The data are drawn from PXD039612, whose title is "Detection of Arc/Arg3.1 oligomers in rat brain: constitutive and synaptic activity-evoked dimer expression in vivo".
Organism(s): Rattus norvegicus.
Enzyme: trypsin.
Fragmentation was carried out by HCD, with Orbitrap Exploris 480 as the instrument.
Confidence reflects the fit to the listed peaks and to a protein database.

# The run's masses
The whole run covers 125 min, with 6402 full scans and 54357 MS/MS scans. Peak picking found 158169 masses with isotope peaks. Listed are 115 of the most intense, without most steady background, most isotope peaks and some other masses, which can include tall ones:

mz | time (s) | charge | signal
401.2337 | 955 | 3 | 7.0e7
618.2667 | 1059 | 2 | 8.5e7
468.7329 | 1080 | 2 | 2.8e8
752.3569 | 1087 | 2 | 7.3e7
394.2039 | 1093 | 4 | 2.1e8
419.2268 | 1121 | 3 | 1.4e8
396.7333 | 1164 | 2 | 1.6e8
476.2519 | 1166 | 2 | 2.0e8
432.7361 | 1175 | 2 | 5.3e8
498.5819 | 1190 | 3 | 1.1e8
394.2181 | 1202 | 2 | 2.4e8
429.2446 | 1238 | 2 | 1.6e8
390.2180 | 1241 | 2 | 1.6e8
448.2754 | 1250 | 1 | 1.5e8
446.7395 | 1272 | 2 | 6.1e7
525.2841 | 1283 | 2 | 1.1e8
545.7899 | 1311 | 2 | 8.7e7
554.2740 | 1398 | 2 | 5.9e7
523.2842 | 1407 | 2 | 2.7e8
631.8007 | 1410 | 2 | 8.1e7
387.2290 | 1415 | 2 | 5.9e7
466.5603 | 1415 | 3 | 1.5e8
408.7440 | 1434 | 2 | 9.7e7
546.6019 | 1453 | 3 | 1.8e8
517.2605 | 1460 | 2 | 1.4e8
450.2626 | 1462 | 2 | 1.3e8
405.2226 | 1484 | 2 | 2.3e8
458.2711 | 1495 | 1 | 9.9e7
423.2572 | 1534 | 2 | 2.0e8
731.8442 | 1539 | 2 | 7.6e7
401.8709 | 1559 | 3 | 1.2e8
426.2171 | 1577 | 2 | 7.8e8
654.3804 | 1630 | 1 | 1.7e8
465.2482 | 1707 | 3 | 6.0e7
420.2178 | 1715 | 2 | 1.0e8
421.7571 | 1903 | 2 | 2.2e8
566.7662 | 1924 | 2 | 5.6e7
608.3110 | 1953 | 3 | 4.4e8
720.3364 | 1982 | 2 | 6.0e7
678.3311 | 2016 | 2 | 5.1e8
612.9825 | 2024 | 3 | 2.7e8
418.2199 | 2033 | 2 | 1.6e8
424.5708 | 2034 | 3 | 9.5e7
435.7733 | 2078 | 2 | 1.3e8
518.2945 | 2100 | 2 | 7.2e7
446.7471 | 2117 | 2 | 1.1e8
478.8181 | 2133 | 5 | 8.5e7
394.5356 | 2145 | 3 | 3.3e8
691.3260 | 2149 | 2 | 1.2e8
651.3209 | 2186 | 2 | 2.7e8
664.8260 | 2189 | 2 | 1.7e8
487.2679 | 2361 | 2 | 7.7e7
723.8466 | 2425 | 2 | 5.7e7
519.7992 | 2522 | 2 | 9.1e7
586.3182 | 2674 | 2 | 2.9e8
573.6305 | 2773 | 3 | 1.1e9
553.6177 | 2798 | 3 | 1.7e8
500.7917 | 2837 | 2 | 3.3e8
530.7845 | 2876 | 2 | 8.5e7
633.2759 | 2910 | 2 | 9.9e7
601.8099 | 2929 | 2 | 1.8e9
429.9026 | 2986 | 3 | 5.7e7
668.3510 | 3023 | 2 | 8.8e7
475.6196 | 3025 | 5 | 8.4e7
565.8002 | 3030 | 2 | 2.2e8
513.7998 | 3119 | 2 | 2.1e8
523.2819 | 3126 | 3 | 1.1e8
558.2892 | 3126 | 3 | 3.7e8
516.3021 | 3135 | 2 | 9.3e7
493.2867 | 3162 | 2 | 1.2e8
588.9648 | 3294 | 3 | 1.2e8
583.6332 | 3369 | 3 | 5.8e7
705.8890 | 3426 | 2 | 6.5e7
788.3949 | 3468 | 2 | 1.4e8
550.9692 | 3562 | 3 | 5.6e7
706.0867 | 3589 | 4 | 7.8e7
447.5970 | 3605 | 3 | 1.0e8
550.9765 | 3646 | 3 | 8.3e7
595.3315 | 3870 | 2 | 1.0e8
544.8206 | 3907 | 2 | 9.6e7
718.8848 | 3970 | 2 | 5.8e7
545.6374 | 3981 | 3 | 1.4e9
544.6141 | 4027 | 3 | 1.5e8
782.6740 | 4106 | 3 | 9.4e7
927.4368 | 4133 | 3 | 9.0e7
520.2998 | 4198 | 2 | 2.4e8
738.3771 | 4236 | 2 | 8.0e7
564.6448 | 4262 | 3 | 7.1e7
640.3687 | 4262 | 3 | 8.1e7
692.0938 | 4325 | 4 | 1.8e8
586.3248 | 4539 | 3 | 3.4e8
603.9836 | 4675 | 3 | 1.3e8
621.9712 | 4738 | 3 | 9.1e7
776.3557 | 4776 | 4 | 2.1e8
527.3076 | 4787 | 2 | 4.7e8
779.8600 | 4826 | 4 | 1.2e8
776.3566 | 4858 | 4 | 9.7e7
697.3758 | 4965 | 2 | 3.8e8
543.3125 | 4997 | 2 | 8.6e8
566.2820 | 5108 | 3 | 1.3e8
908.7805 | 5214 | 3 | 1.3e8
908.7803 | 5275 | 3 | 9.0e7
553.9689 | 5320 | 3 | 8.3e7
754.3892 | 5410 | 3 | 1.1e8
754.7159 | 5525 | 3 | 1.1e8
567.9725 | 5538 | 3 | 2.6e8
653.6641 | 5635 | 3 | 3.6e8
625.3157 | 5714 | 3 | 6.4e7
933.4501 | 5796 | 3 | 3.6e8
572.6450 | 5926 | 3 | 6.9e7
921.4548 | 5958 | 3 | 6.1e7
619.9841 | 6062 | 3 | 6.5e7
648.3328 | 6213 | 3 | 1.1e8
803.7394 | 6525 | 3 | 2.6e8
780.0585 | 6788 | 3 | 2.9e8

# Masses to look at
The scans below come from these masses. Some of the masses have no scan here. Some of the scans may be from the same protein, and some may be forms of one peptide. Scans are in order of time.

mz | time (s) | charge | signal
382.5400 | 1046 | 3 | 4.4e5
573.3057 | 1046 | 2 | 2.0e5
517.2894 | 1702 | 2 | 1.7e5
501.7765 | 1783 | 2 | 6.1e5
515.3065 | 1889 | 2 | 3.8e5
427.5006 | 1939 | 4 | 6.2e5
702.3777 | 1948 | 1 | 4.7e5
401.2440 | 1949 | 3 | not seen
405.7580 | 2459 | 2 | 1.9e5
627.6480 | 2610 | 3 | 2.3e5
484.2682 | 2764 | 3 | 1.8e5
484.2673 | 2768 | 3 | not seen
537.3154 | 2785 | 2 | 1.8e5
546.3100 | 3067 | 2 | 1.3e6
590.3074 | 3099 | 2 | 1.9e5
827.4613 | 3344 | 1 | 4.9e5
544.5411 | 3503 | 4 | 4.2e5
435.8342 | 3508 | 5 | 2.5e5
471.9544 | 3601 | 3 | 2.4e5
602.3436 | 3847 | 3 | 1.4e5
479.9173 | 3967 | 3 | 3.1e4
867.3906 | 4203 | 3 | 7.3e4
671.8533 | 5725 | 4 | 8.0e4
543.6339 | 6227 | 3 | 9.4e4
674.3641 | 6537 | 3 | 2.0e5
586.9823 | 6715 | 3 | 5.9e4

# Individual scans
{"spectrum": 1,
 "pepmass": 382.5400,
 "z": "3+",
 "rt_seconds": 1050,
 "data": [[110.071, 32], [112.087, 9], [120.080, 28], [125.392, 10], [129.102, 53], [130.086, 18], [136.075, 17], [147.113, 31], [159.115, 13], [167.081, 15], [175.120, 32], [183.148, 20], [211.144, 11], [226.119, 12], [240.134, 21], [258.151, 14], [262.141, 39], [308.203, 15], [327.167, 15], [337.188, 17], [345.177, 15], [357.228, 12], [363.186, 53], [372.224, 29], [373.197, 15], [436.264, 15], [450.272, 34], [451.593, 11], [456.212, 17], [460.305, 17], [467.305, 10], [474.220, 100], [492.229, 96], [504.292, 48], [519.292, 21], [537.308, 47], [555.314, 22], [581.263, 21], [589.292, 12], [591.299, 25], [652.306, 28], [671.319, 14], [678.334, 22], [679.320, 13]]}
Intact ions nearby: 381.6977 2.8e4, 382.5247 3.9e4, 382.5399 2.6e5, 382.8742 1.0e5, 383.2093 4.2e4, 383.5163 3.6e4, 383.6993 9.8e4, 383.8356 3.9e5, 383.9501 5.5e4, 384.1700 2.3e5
What each peak is: y1 = 147.113; y2 = 262.141; y3 = 363.186; y4 = 492.229; y5 = 591.299; y6 = 678.334; b5 = 555.314; y1-H2O = 129.102; y1-NH3 = 130.086; y3-H2O = 345.177; y4-H2O = 474.220; b2-H2O = 240.134; b3-H2O = 337.188; b4-H2O = 450.272; b5-H2O = 537.308; int(PL-CO) = 183.148; int(PL) = 211.144
Rank 1: EKPLSVETDK (confident)
Protein: Ro60, Y RNA binding protein (Ro60, A0ABK0LK12)

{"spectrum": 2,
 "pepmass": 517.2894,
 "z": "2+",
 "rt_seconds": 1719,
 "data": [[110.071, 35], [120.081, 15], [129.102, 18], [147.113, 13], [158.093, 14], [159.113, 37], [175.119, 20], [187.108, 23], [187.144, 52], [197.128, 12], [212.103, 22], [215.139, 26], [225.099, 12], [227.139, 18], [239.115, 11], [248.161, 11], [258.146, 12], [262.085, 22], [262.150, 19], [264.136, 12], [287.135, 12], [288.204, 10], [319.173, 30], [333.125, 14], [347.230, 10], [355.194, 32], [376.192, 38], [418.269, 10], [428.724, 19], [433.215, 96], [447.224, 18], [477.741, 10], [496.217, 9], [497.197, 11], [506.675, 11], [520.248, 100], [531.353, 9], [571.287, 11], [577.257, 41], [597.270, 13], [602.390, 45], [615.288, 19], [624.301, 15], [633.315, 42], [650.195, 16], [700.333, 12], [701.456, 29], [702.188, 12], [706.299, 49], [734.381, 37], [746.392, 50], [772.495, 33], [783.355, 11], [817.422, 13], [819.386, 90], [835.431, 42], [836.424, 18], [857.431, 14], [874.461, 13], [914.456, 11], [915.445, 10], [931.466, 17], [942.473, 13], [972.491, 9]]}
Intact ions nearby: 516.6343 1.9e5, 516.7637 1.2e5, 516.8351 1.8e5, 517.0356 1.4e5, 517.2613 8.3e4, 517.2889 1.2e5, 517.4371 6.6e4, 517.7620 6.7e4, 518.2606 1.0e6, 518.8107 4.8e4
What each peak is: y1 = 147.113; y2 = 248.161; y3 = 347.230; y4 = 418.269; y5 = 531.353; y6 = 602.390; y7 = 701.456; y8 = 772.495; b3 = 262.085; b4 = 333.125; y1-H2O = 129.102
Rank 1: GGM[+15.9949]AVALAVTK (fairly confident)
Protein: Ro60, Y RNA binding protein (Ro60, A0ABK0LK12)

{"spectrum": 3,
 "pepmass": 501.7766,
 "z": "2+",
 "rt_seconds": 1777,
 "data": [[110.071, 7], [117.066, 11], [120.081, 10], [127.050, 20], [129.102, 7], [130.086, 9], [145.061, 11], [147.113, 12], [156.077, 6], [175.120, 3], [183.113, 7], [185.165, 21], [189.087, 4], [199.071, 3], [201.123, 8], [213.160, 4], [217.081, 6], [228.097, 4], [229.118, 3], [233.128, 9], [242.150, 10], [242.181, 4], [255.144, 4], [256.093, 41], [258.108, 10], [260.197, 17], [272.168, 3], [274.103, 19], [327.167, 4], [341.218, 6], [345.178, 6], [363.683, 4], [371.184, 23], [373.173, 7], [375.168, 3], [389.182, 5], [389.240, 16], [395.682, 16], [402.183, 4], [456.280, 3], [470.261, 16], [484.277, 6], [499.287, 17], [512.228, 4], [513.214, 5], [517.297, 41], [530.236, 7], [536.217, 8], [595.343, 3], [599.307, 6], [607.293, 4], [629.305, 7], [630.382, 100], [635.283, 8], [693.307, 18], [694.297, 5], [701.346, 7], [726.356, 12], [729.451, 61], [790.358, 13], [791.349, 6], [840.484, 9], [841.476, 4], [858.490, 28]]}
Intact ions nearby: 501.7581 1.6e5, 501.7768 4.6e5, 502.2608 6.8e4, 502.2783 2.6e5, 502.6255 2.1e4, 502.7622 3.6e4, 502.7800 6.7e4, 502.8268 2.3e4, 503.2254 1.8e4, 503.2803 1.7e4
What each peak is: y1 = 147.113; y2 = 260.197; y3 = 389.240; y4 = 517.297; y5 = 630.382; y6 = 729.451; y7 = 858.490; b2 = 145.061; b3 = 274.103; b4 = 373.173; y1-H2O = 129.102; y1-NH3 = 130.086; y4-H2O = 499.287; y7-H2O = 840.484; b2-H2O = 127.050; b3-H2O = 256.093; a2 = 117.066; a4 = 345.178; int(VI-CO) = 185.165; int(SE-CO) = 189.087; int(SE-H2O) = 199.071; int(EV-CO) = 201.123; int(VI) = 213.160; int(SE) = 217.081; int(EV) = 229.118; int(IQ) = 242.150; int(QE) = 258.108; int(VIQ) = 341.218; int(EVIQ) = 470.261; int(IQEI) = 484.277
Rank 1: GSEVIQEIK (confident)
Protein: Ro60, Y RNA binding protein (Ro60, A0ABK0LK12)

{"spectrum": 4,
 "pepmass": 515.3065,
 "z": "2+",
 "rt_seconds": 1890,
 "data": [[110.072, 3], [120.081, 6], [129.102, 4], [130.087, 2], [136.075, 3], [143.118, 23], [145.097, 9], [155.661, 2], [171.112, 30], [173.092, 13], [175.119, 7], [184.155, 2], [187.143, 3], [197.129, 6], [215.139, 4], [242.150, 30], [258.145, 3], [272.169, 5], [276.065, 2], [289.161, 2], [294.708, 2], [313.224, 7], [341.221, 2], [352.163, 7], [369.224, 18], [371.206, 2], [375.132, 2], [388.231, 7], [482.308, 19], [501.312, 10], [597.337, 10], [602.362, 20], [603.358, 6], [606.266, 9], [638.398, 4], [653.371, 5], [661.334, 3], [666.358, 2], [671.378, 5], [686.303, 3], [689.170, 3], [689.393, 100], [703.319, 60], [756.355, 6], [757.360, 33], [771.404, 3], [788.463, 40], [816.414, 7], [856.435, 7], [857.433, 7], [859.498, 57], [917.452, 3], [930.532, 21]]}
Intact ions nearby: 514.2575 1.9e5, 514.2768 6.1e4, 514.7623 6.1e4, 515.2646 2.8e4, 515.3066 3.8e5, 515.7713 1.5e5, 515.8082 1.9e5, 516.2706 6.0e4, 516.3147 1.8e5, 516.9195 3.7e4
What each peak is: y1 = 175.119; y2 = 289.161; y3 = 388.231; y4 = 501.312; y5 = 602.362; y6 = 689.393; y7 = 788.463; y8 = 859.498; y9 = 930.532; b2 = 171.112; b3 = 242.150; b4 = 341.221; y3-NH3 = 371.206; y6-H2O = 671.378; a2 = 143.118; a4 = 313.224; int(TI-CO) = 187.143; int(TI-H2O) = 197.129; int(TI) = 215.139; int(AVS) = 258.145
Rank 1: VAAVSTIVNR (confident)
Protein: Calcium-independent phospholipase A2-gamma (Pnpla8, D3ZRC4)
Likely interfering peptide: TAVC[+57.0215]DIPPR, 2+, precursor 514.76. Ions: b2 = 173.092; y3 = 369.224; y4 = 482.308; y5 = 597.337; y6 = 757.360; y7 = 856.435

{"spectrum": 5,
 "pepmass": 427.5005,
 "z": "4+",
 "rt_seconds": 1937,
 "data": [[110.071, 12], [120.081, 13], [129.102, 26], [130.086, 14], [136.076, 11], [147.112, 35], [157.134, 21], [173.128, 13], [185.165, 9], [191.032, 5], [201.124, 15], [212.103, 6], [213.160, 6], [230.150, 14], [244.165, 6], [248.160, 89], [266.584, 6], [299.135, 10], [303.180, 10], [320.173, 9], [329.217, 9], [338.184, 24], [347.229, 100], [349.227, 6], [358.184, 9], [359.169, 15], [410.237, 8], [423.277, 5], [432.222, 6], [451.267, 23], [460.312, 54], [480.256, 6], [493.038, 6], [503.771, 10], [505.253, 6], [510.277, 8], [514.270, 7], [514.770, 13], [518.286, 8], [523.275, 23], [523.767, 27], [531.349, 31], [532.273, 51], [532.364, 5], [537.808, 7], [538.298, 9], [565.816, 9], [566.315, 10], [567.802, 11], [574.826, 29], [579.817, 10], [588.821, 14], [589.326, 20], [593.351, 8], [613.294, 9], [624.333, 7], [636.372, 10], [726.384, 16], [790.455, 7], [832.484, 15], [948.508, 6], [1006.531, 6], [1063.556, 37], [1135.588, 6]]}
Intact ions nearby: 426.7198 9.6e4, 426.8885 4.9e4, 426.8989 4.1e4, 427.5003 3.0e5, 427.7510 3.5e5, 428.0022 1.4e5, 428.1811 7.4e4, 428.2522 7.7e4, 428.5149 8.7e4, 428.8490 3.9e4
What each peak is: y1 = 147.112; y2 = 248.160; y3 = 347.229; y4 = 460.312; y5 = 531.349; b2 = 201.124; b3 = 338.184; b4 = 451.267; b7 = 790.455; b9 = 1006.531; b9 2+ = 503.771; b10 = 1063.556; b10 2+ = 532.273; b11 2+ = 588.821; b12 2+ = 624.333; y1-H2O = 129.102; y1-NH3 = 130.086; y2-H2O = 230.150; y3-H2O = 329.217; b3-H2O = 320.173; b10-H2O 2+ = 523.275; b10-NH3 2+ = 523.767; b11-H2O 2+ = 579.817; a2 = 173.128; int(IV-CO) = 185.165; int(PN) = 212.103; int(IV) = 213.160; int(PNS) = 299.135; imm H = 110.071; b11 2+ 13C = 589.326
Rank 1: LSHLKPNSEGLAIVTK (confident)
Protein: Ro60, Y RNA binding protein (Ro60, A0ABK0LK12)

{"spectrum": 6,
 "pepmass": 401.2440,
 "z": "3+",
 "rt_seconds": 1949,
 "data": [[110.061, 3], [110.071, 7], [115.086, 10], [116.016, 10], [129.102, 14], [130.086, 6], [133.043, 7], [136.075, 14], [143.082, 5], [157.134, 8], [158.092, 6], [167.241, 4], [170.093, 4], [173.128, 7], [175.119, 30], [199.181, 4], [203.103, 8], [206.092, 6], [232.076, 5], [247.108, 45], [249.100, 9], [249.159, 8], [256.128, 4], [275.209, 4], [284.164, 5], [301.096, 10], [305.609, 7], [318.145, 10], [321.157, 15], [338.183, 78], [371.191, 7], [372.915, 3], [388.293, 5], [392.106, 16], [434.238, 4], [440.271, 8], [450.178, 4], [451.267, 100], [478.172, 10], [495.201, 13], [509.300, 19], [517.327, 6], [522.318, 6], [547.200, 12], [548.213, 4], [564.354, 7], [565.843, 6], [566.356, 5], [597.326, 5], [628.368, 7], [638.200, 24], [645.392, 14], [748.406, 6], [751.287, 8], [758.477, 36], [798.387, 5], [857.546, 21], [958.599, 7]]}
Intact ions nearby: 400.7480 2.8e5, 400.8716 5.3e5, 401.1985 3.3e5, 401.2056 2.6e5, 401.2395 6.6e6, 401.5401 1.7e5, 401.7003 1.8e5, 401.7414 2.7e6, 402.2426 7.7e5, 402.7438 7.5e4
What each peak is: y2 = 275.209; y3 = 388.293; y4 = 517.327; y5 = 645.392; y6 = 758.477; y7 = 857.546; y8 = 958.599; y10 2+ = 565.843; b2 = 143.082; y1-H2O = 129.102; y1-NH3 = 130.086; y5-NH3 = 628.368; a2 = 115.086
Rank 1: AATTVLQELKK (confident)
Protein: Double-stranded RNA-binding protein Staufen homolog 2 (Stau2, Q68SB1)

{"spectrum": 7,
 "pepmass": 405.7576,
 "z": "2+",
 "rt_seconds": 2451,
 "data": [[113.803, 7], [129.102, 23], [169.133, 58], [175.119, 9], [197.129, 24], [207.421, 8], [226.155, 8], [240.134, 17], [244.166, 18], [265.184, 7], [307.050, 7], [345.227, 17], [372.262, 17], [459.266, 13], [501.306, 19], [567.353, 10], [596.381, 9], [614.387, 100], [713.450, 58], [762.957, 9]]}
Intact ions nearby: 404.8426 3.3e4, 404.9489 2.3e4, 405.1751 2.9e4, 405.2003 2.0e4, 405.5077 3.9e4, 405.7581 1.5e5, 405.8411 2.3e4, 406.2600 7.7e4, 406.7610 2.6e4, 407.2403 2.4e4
What each peak is: y2 = 244.166; y3 = 372.262; y4 = 501.306; y5 = 614.387; y6 = 713.450; b2 = 197.129; b5 = 567.353; y1-H2O = 129.102; y2-H2O = 226.155; y5-H2O = 596.381; a2 = 169.133
Rank 1: PVIEKPK (fairly confident); else PVALSVPK (doubtful)
More than one peptide fits the precursor and some of the fragments.
Protein: Double-stranded RNA-binding protein Staufen homolog 2 (Stau2, Q68SB1)

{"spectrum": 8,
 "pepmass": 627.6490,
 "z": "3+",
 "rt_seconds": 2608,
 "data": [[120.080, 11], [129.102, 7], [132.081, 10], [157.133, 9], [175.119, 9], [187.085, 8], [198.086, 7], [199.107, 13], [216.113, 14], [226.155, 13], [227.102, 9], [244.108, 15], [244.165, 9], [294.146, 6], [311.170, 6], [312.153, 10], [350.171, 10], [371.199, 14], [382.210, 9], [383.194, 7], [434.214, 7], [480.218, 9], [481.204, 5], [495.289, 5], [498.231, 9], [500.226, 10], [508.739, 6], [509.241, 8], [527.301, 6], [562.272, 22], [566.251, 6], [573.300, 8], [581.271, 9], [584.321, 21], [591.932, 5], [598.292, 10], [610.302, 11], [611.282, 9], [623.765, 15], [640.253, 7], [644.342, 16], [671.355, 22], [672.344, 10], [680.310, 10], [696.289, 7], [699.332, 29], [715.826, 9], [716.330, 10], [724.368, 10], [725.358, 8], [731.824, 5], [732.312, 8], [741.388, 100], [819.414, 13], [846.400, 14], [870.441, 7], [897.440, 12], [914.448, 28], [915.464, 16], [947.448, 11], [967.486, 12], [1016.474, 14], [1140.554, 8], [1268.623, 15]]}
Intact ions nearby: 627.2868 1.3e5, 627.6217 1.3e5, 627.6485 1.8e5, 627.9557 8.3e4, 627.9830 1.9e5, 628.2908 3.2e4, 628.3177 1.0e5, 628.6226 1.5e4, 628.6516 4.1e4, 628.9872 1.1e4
What each peak is: y2 = 244.165; y5 = 573.300; y6 = 644.342; y7 = 741.388; y7 2+ = 371.199; y8 = 870.441; y9 = 967.486; y12 = 1268.623; y16 2+ = 819.414; b2 = 244.108; b9 = 914.448; b11 = 1140.554; y1-H2O = 129.102; y2-H2O = 226.155; y7-NH3 = 724.368; b9-NH3 = 897.440; b11-NH3 2+ = 562.272; b12-H2O 2+ = 610.302; a2 = 216.113; int(TP) = 199.107; int(PE) = 227.102; int(PANNT) = 498.231; int(PKPGF) = 527.301; imm F = 120.080
Rank 1: GWSGPKPGFPEPANNTPK (fairly confident)
Protein: Double-stranded RNA-binding protein Staufen homolog 2 (Stau2, Q68SB1)

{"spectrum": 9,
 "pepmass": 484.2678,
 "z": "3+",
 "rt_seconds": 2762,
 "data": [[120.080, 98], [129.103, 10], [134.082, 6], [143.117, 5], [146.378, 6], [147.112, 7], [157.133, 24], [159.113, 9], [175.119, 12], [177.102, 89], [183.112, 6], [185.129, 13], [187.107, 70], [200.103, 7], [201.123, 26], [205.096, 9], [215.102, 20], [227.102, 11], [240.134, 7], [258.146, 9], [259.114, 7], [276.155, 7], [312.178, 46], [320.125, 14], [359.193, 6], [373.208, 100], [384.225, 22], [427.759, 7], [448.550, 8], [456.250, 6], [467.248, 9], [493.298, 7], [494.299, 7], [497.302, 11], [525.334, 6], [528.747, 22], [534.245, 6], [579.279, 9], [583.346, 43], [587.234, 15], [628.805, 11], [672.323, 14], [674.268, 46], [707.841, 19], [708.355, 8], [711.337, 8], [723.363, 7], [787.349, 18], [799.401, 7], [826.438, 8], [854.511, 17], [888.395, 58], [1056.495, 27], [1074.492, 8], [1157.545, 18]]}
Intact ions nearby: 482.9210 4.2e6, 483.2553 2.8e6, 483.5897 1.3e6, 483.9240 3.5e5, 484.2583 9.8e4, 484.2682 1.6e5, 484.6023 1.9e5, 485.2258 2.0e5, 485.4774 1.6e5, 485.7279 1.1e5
What each peak is: y1 = 147.112; y2 = 276.155; y3 = 373.208; y3 2+ = 187.107; y5 = 583.346; y7 = 826.438; b2 = 185.129; b4 = 384.225; b5 = 497.302; y1-H2O = 129.103; y2-H2O = 258.146; a2 = 157.133
Rank 1: ALQALQNEPIPEK (confident)
Protein: Double-stranded RNA-binding protein Staufen homolog 2 (Stau2, Q68SB1)

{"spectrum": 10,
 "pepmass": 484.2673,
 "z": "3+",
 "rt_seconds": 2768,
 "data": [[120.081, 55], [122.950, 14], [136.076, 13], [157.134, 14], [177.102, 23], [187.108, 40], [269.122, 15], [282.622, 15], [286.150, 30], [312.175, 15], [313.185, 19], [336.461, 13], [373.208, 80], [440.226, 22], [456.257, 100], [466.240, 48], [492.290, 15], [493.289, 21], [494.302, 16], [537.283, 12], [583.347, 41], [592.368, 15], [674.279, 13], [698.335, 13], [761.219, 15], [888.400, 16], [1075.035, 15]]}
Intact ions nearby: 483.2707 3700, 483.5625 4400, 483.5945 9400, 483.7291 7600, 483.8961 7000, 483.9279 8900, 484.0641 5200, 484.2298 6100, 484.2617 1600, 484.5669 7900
Same precursor as scan 9 and at about the same time. Recurring here: scan 9's y3, y3 2+ and y5.
What each peak is: y3 = 373.208; y3 2+ = 187.108; y5 = 583.347; b3 = 313.185; a2 = 157.134
Rank 1: ALQALQNEPIPEK (fairly confident)
Protein: Double-stranded RNA-binding protein Staufen homolog 2 (Stau2, Q68SB1)

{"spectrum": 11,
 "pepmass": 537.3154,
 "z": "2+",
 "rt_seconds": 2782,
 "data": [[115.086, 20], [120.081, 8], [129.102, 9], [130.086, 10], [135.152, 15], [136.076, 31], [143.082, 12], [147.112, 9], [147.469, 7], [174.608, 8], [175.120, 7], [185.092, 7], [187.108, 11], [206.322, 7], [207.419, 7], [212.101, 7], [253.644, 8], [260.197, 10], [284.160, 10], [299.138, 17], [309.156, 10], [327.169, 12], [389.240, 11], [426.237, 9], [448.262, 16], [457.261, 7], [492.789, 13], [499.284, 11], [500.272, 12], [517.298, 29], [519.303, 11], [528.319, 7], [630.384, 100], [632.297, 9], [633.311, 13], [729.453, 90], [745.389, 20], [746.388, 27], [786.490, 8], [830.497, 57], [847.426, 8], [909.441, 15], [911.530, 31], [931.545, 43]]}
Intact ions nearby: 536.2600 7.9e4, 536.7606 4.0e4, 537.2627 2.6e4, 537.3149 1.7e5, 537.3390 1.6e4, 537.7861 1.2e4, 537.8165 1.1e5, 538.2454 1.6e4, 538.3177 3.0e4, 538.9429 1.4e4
Against scan 6, the neutral mass is about 128.09 Da lighter. Recurring here: that scan's b2. Shifted by that mass: that scan's y2 to 147.112 (y1 here), y3 to 260.197 (y2 here), y4 to 389.240 (y3 here), y5 to 517.298 (y4 here), y6 to 630.384 (y5 here).
What each peak is: y1 = 147.112; y2 = 260.197; y3 = 389.240; y4 = 517.298; y5 = 630.384; y6 = 729.453; y7 = 830.497; y8 = 931.545; b2 = 143.082; y1-H2O = 129.102; y1-NH3 = 130.086; y4-H2O = 499.284; y4-NH3 = 500.272; y9-H2O 2+ = 492.789; b4-H2O = 327.169; b5-H2O = 426.237; a2 = 115.086
Rank 1: AATTVLQELK (confident)
Protein: Double-stranded RNA-binding protein Staufen homolog 2 (Stau2, Q68SB1)

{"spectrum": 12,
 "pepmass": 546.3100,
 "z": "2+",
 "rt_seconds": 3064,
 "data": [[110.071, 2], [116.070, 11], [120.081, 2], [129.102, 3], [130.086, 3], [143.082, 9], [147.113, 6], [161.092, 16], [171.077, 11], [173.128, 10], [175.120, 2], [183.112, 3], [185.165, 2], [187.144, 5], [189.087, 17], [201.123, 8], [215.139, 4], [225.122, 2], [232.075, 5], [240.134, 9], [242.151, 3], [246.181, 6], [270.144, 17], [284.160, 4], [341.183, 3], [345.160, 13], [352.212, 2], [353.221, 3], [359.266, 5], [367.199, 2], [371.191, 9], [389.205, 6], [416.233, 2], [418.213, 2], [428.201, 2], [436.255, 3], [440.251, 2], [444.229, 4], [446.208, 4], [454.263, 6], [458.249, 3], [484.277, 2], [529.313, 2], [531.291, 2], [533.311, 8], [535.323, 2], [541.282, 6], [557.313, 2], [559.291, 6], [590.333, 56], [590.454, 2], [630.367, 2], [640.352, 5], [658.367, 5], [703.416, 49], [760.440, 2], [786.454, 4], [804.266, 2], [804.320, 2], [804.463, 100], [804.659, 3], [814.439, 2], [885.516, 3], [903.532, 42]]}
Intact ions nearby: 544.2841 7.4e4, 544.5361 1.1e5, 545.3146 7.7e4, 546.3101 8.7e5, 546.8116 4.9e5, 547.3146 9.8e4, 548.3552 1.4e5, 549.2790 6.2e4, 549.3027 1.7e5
What each peak is: y1 = 147.113; y2 = 246.181; y5 = 590.333; y6 = 703.416; y6 2+ = 352.212; y8 = 903.532; b2 = 189.087; b4 = 389.205; y1-H2O = 129.102; y1-NH3 = 130.086; y8-H2O = 885.516; b2-H2O = 171.077; b4-H2O = 371.191; b5-H2O = 484.277; a2 = 161.092; int(SL-CO) = 173.128; int(SL-H2O) = 183.112; int(SL) = 201.123; int(AC[+71.0371]V) = 345.160; int(AC[+71.0371]VV) = 444.229
Rank 1: TSSLLAC[+71.0371]VVK (leaning)
Protein: SEC31 homolog B, COPII coat complex component (Sec31b, A0ABK0L020), if the peptide is right

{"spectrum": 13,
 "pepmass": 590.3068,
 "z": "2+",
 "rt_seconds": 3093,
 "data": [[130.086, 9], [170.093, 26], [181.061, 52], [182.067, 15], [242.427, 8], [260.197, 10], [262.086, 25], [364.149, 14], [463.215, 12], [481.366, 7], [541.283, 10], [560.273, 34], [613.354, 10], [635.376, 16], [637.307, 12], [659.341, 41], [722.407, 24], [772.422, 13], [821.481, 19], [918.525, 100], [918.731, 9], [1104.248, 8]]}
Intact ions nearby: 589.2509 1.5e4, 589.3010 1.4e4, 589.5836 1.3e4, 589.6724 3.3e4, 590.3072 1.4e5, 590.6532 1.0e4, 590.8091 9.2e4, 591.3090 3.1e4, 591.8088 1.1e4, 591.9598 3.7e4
What each peak is: y2 = 260.197; y5 = 635.376; y6 = 722.407; y7 = 821.481; y8 = 918.525; b2 = 262.086; y1-NH3 = 130.086; int(SFE) = 364.149; int(PVSFE) = 560.273; int(PVSFEV) = 659.341
Rank 1: NM[+15.9949]PVSFEVIK (confident)
Protein: Double-stranded RNA-binding protein Staufen homolog 2 (Stau2, Q68SB1)

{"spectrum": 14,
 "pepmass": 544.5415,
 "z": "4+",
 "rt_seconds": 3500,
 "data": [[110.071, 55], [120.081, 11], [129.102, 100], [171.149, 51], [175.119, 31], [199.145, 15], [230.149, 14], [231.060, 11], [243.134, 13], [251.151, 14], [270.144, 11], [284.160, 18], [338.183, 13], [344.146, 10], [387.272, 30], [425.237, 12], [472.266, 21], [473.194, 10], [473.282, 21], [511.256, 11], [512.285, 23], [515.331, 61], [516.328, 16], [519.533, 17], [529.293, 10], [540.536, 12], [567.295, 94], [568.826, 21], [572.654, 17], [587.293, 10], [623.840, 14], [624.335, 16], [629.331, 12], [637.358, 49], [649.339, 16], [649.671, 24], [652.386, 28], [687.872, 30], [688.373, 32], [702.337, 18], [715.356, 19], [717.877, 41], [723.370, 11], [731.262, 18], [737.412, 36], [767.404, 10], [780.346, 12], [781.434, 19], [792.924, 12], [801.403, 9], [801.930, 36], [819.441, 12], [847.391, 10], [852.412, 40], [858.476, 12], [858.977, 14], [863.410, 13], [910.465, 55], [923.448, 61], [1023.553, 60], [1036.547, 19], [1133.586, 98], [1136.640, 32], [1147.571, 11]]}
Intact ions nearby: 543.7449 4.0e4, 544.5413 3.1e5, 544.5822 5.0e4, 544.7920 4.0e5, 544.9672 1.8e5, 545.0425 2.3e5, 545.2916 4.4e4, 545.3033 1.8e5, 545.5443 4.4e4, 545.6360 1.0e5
What each peak is: y1 = 175.119; y3 = 387.272; y4 = 515.331; y5 = 652.386; y6 = 781.434; y7 = 910.465; y8 = 1023.553; y8 2+ = 512.285; y9 = 1136.640; y9 2+ = 568.826; y10 2+ = 637.358; y10 3+ = 425.237; y11 2+ = 687.872; y12 2+ = 737.412; y13 2+ = 801.930; y14 2+ = 858.476; y14 3+ = 572.654; y16 3+ = 649.339; b2 = 230.149; b6 = 702.337; b7 = 801.403; y13-H2O 2+ = 792.924; b9-H2O 2+ = 511.256; b11-H2O 2+ = 624.335; int(DD) = 231.060; int(LE) = 243.134; int(HL) = 251.151; int(VTH) = 338.183; int(DDL) = 344.146; imm H = 110.071; y16 3+ 13C = 649.671; y11 2+ 13C = 688.373; y14 2+ 13C = 858.977
Rank 1: TKDDLEVTHLIEEHQLVR (confident)
Protein: Ro60, Y RNA binding protein (Ro60, A0ABK0LK12)

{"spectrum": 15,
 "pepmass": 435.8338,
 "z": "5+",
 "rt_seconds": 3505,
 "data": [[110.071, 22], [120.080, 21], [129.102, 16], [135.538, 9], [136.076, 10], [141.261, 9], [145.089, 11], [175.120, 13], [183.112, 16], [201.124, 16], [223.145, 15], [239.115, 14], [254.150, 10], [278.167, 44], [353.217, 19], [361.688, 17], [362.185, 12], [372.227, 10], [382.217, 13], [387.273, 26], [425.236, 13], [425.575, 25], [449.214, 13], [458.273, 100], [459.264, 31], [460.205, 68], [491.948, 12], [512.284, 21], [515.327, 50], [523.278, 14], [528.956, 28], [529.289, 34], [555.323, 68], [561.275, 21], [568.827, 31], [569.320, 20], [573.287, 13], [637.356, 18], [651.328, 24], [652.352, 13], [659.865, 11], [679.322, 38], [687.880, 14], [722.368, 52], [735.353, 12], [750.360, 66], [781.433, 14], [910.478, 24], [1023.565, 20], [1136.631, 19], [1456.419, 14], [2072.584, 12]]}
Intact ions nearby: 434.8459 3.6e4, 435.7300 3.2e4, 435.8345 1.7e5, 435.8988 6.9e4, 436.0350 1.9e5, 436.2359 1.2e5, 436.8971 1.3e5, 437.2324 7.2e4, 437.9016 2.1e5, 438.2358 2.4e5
The same neutral mass as scan 14, in a different charge state and at about the same time. The peaks in common include scan 14's y7, y8, y8 2+, y9, y9 2+, y10 2+, y10 3+ and y11 2+.
What each peak is: y1 = 175.120; y3 = 387.273; y4 = 515.327; y6 = 781.433; y7 = 910.478; y8 = 1023.565; y8 2+ = 512.284; y9 = 1136.631; y9 2+ = 568.827; y10 2+ = 637.356; y10 3+ = 425.236; y11 2+ = 687.880; y12 3+ = 491.948; b4 = 460.205; b5 = 573.287; y6-H2O 2+ = 382.217; imm H = 110.071
Rank 1: TKDDLEVTHLIEEHQLVR (confident)
Protein: Ro60, Y RNA binding protein (Ro60, A0ABK0LK12)

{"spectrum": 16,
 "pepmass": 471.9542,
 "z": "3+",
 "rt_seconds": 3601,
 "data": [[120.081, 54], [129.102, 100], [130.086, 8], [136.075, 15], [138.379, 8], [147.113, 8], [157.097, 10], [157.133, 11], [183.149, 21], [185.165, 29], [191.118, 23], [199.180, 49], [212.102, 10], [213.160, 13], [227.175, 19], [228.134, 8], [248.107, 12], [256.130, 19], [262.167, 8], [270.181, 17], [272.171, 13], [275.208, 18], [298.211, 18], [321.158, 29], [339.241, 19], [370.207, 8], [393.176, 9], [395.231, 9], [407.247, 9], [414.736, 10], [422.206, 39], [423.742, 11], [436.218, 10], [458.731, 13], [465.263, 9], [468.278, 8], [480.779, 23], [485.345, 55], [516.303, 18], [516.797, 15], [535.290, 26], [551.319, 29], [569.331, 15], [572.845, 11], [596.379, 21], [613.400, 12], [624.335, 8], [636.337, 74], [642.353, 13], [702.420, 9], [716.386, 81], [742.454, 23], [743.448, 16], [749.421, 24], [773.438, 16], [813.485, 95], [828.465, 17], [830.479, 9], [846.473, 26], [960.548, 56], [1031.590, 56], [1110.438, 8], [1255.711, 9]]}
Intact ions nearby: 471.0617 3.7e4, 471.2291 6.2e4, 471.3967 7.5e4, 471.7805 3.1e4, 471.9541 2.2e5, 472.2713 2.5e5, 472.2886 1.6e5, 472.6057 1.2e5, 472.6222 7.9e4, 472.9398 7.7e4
What each peak is: y1 = 147.113; y2 = 275.208; y4 = 485.345; y5 = 613.400; y6 = 742.454; y7 = 813.485; y7 2+ = 407.247; y8 = 960.548; y8 2+ = 480.779; y9 = 1031.590; y9 2+ = 516.303; y10 2+ = 572.845; b2 = 157.097; b3 = 270.181; y1-NH3 = 130.086; y5-NH3 = 596.379; a2 = 129.102; int(VL-CO) = 185.165; int(LL-CO) = 199.180; int(VL) = 213.160; int(LL) = 227.175; int(LLA) = 298.211; int(PIK) = 339.241; imm F = 120.081
Rank 1: GVLLAFAEQPIKK (confident)
Protein: FGGY carbohydrate kinase domain-containing protein (Fggy, F1LSP9)

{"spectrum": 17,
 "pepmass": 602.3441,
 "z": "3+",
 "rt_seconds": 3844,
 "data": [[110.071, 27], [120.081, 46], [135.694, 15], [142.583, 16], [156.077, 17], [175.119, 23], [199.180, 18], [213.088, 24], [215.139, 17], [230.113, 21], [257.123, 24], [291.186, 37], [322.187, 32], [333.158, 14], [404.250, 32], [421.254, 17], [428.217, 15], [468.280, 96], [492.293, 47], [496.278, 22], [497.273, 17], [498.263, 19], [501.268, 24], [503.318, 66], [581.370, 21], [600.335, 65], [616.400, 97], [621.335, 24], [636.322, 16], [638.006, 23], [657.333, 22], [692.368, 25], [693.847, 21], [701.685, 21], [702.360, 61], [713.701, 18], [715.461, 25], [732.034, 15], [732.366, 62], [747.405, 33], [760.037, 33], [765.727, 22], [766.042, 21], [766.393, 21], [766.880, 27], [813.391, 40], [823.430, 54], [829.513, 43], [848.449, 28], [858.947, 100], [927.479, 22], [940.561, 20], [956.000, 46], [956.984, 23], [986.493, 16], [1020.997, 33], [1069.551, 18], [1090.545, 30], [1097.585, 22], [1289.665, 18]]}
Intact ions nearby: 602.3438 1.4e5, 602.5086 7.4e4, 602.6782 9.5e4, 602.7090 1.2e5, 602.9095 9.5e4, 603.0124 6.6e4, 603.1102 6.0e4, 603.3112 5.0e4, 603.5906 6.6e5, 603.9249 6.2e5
What each peak is: y4 = 404.250; y5 = 503.318; y6 = 616.400; y8 = 829.513; b5 = 501.268; b6 = 600.335; b7 = 747.405; b8 = 848.449; b10 = 1090.545; imm F = 120.081
Rank 1: KLGSDVFTQNVIVGTVK (confident)
Protein: Calcium-independent phospholipase A2-gamma (Pnpla8, D3ZRC4)

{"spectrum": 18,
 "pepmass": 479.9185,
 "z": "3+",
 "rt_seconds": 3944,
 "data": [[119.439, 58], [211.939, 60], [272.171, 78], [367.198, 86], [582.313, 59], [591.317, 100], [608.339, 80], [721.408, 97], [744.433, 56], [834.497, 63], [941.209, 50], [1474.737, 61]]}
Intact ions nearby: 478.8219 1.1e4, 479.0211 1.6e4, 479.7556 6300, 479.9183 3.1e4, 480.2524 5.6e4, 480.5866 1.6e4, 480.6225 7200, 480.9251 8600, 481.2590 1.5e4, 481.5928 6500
What each peak is: y3 = 367.198; y5 = 608.339; y7 = 834.497; y10 2+ = 591.317; y10-H2O 2+ = 582.313
Rank 1: NAAEAM[+15.9949]LLQLGYK (fairly confident)
Protein: Double-stranded RNA-binding protein Staufen homolog 2 (Stau2, Q68SB1)

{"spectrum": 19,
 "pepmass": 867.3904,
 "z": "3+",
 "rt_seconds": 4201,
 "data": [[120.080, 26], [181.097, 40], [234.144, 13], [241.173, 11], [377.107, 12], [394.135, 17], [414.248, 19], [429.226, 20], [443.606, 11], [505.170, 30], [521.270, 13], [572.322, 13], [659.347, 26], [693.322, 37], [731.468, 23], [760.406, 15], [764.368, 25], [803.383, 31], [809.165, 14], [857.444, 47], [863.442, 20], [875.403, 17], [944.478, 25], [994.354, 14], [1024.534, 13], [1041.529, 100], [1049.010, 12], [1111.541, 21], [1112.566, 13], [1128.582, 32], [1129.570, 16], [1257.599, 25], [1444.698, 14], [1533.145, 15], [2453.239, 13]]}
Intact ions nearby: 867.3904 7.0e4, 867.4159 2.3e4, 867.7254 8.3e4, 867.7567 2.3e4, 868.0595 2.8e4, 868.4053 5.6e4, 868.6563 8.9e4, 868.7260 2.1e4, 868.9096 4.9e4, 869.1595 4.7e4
What each peak is: y4 = 414.248; y6 = 572.322; y7 = 659.347; y8 = 760.406; y9 = 857.444; y9 2+ = 429.226; y10 = 944.478; y11 = 1041.529; y11 2+ = 521.270; y12 = 1128.582; y13 = 1257.599; b3 = 377.107; b4 = 505.170; y12-NH3 = 1111.541; imm F = 120.080
Rank 1: DM[+15.9949]NQPSSSFFSVESPSPTSSAPAAR (fairly confident)
Protein: Double-stranded RNA-binding protein Staufen homolog 2 (Stau2, Q68SB1)

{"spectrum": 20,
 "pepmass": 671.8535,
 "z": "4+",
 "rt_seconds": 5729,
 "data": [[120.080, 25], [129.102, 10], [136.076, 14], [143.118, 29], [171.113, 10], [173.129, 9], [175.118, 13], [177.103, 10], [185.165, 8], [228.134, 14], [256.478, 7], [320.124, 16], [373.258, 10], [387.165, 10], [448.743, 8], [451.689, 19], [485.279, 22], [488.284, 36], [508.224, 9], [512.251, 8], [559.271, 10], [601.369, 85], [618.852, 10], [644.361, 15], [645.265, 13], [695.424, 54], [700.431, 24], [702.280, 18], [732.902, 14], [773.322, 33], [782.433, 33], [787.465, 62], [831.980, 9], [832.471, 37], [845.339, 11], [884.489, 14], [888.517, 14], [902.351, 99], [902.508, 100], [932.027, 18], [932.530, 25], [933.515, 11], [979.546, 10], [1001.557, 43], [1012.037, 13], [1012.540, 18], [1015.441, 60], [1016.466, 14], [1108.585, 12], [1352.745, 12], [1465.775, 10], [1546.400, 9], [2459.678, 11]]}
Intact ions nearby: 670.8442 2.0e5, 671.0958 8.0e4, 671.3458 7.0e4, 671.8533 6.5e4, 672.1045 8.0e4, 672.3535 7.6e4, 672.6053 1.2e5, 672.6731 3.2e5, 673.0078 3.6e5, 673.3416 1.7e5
What each peak is: y1 = 175.118; y4 = 485.279; y6 = 695.424; y7 = 832.471; y8 = 979.546; y9 = 1108.585; y10 2+ = 618.852; y12 2+ = 732.902; y13 2+ = 782.433; y14 2+ = 831.980; y15 2+ = 888.517; y16 2+ = 932.027; y17 2+ = 1012.037; b2 = 171.113; b3 = 228.134; a2 = 143.118; int(GFD) = 320.124; imm F = 120.080; y16 2+ 13C = 932.530; y17 2+ 13C = 1012.540
Rank 1: GLGFDATC[+57.0215]SLVVLDKEFHPLPVNR (confident)
Protein: FGGY carbohydrate kinase domain-containing protein (Fggy, F1LSP9)

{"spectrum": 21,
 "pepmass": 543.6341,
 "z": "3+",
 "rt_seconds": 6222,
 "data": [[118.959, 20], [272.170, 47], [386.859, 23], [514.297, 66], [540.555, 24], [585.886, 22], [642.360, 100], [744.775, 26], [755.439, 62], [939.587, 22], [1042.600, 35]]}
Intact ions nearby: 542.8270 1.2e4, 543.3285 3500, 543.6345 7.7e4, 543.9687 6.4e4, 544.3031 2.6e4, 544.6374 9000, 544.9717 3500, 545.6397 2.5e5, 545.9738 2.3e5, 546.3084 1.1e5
What each peak is: y2 = 272.170; y4 = 514.297; y5 = 642.360; y6 = 755.439; y9 = 1042.600
Rank 1: SSLADISSLLQIEPR (fairly confident)
Protein: Mitochondrial import receptor subunit TOM34 (Tomm34, Q3KRD5)

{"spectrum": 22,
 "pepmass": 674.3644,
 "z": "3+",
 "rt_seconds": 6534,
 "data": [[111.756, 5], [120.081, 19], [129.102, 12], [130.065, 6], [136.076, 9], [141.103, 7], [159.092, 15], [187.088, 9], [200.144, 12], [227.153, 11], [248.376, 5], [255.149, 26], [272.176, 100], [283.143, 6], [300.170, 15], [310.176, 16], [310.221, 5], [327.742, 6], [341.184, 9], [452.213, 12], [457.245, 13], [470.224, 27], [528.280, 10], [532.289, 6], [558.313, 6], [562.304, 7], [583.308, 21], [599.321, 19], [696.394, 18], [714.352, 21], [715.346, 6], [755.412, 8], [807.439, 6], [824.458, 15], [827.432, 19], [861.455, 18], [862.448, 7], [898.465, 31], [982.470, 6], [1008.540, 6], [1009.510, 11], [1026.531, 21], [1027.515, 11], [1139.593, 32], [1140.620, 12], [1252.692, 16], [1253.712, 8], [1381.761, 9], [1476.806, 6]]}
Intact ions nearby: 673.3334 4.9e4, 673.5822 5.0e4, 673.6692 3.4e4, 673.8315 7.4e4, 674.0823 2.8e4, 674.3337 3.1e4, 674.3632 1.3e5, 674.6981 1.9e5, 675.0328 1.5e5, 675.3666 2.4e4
What each peak is: y2 = 310.176; y3 = 457.245; y4 = 528.280; y5 = 599.321; y6 = 714.352; y7 = 827.432; y8 = 898.465; y9 = 1026.531; y10 = 1139.593; y11 = 1252.692; y12 = 1381.761; y13 2+ = 755.412; y15 2+ = 861.455; b2 = 300.170; b9 2+ = 562.304; y1-H2O = 129.102; y9-NH3 = 1009.510; a2 = 272.176; int(PDK) = 341.184; int(PDKE) = 470.224; int(PDKEI) = 583.308; int(PDKEIL) = 696.394; imm F = 120.081; imm Y = 136.076; imm W = 159.092
Rank 1: WIPDKEILQALDAAFYK (confident)
Protein: Ro60, Y RNA binding protein (Ro60, A0ABK0LK12)

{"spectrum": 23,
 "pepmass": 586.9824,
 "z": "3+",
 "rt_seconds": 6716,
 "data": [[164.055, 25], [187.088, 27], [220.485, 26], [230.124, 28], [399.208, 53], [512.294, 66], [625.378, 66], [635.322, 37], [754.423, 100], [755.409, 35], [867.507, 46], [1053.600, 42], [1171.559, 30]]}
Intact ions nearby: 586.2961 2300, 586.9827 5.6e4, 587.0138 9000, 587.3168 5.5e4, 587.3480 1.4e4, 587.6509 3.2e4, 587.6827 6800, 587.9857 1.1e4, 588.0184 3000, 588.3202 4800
What each peak is: y3 = 399.208; y4 = 512.294; y5 = 625.378; y6 = 754.423; y7 = 867.507; y8 = 1053.600; b6 = 635.322
Rank 1: APGFVYAWLELISHR (confident)
Protein: CCR4-NOT transcription complex, subunit 1 (Cnot1, G3V7M0)

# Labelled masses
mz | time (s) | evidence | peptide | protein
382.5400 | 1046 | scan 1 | EKPLSVETDK | Ro60
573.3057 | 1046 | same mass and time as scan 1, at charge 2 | EKPLSVETDK | Ro60
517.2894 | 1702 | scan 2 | GGM[+15.9949]AVALAVTK | Ro60
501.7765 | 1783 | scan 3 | GSEVIQEIK | Ro60
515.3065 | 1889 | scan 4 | VAAVSTIVNR | Pnpla8
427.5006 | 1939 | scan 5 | LSHLKPNSEGLAIVTK | Ro60
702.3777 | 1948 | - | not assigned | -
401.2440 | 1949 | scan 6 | AATTVLQELKK | Stau2
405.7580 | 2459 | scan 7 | PVIEKPK | Stau2
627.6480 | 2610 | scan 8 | GWSGPKPGFPEPANNTPK | Stau2
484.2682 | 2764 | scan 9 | ALQALQNEPIPEK | Stau2
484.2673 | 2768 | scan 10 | ALQALQNEPIPEK | Stau2
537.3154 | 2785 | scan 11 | AATTVLQELK | Stau2
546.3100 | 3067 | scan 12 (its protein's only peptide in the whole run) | TSSLLAC[+71.0371]VVK (uncertain) | Sec31b, if the peptide is right (rests on one peptide)
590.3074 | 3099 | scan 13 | NM[+15.9949]PVSFEVIK | Stau2
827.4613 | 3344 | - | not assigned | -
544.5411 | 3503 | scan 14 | TKDDLEVTHLIEEHQLVR | Ro60
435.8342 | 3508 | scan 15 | TKDDLEVTHLIEEHQLVR | Ro60
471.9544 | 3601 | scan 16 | GVLLAFAEQPIKK | Fggy
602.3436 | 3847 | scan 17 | KLGSDVFTQNVIVGTVK | Pnpla8
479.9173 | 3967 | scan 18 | NAAEAM[+15.9949]LLQLGYK | Stau2
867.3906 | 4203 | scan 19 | DM[+15.9949]NQPSSSFFSVESPSPTSSAPAAR | Stau2
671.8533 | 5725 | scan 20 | GLGFDATC[+57.0215]SLVVLDKEFHPLPVNR | Fggy
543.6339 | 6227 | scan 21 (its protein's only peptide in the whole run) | SSLADISSLLQIEPR | Tomm34 (rests on one peptide)
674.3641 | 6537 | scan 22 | WIPDKEILQALDAAFYK | Ro60
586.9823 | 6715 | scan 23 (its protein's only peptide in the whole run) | APGFVYAWLELISHR | Cnot1 (rests on one peptide)

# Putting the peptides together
- Scans 1, 2, 3, 5, 14, 15 and 22: 6 peptides of Ro60, Y RNA binding protein (Ro60, A0ABK0LK12). These scans cover residues 91-99, 181-191, 206-221, 236-245, 259-276 and 364-380 of its 559 residues.
- Scans 4 and 17: 2 peptides of Calcium-independent phospholipase A2-gamma (Pnpla8, D3ZRC4). These scans cover residues 502-518 and 556-565 of its 776 residues.
- Scans 6, 7, 8, 9, 10, 11, 13, 18 and 19: 8 peptides of Double-stranded RNA-binding protein Staufen homolog 2 (Stau2, Q68SB1). These scans cover residues 175-187, 220-229, 264-274, 279-285, 364-376, 393-410 and 443-467 of its 571 residues.
- Scans 16 and 20: 2 peptides of FGGY carbohydrate kinase domain-containing protein (Fggy, F1LSP9). These scans cover residues 62-74 and 111-134 of its 582 residues.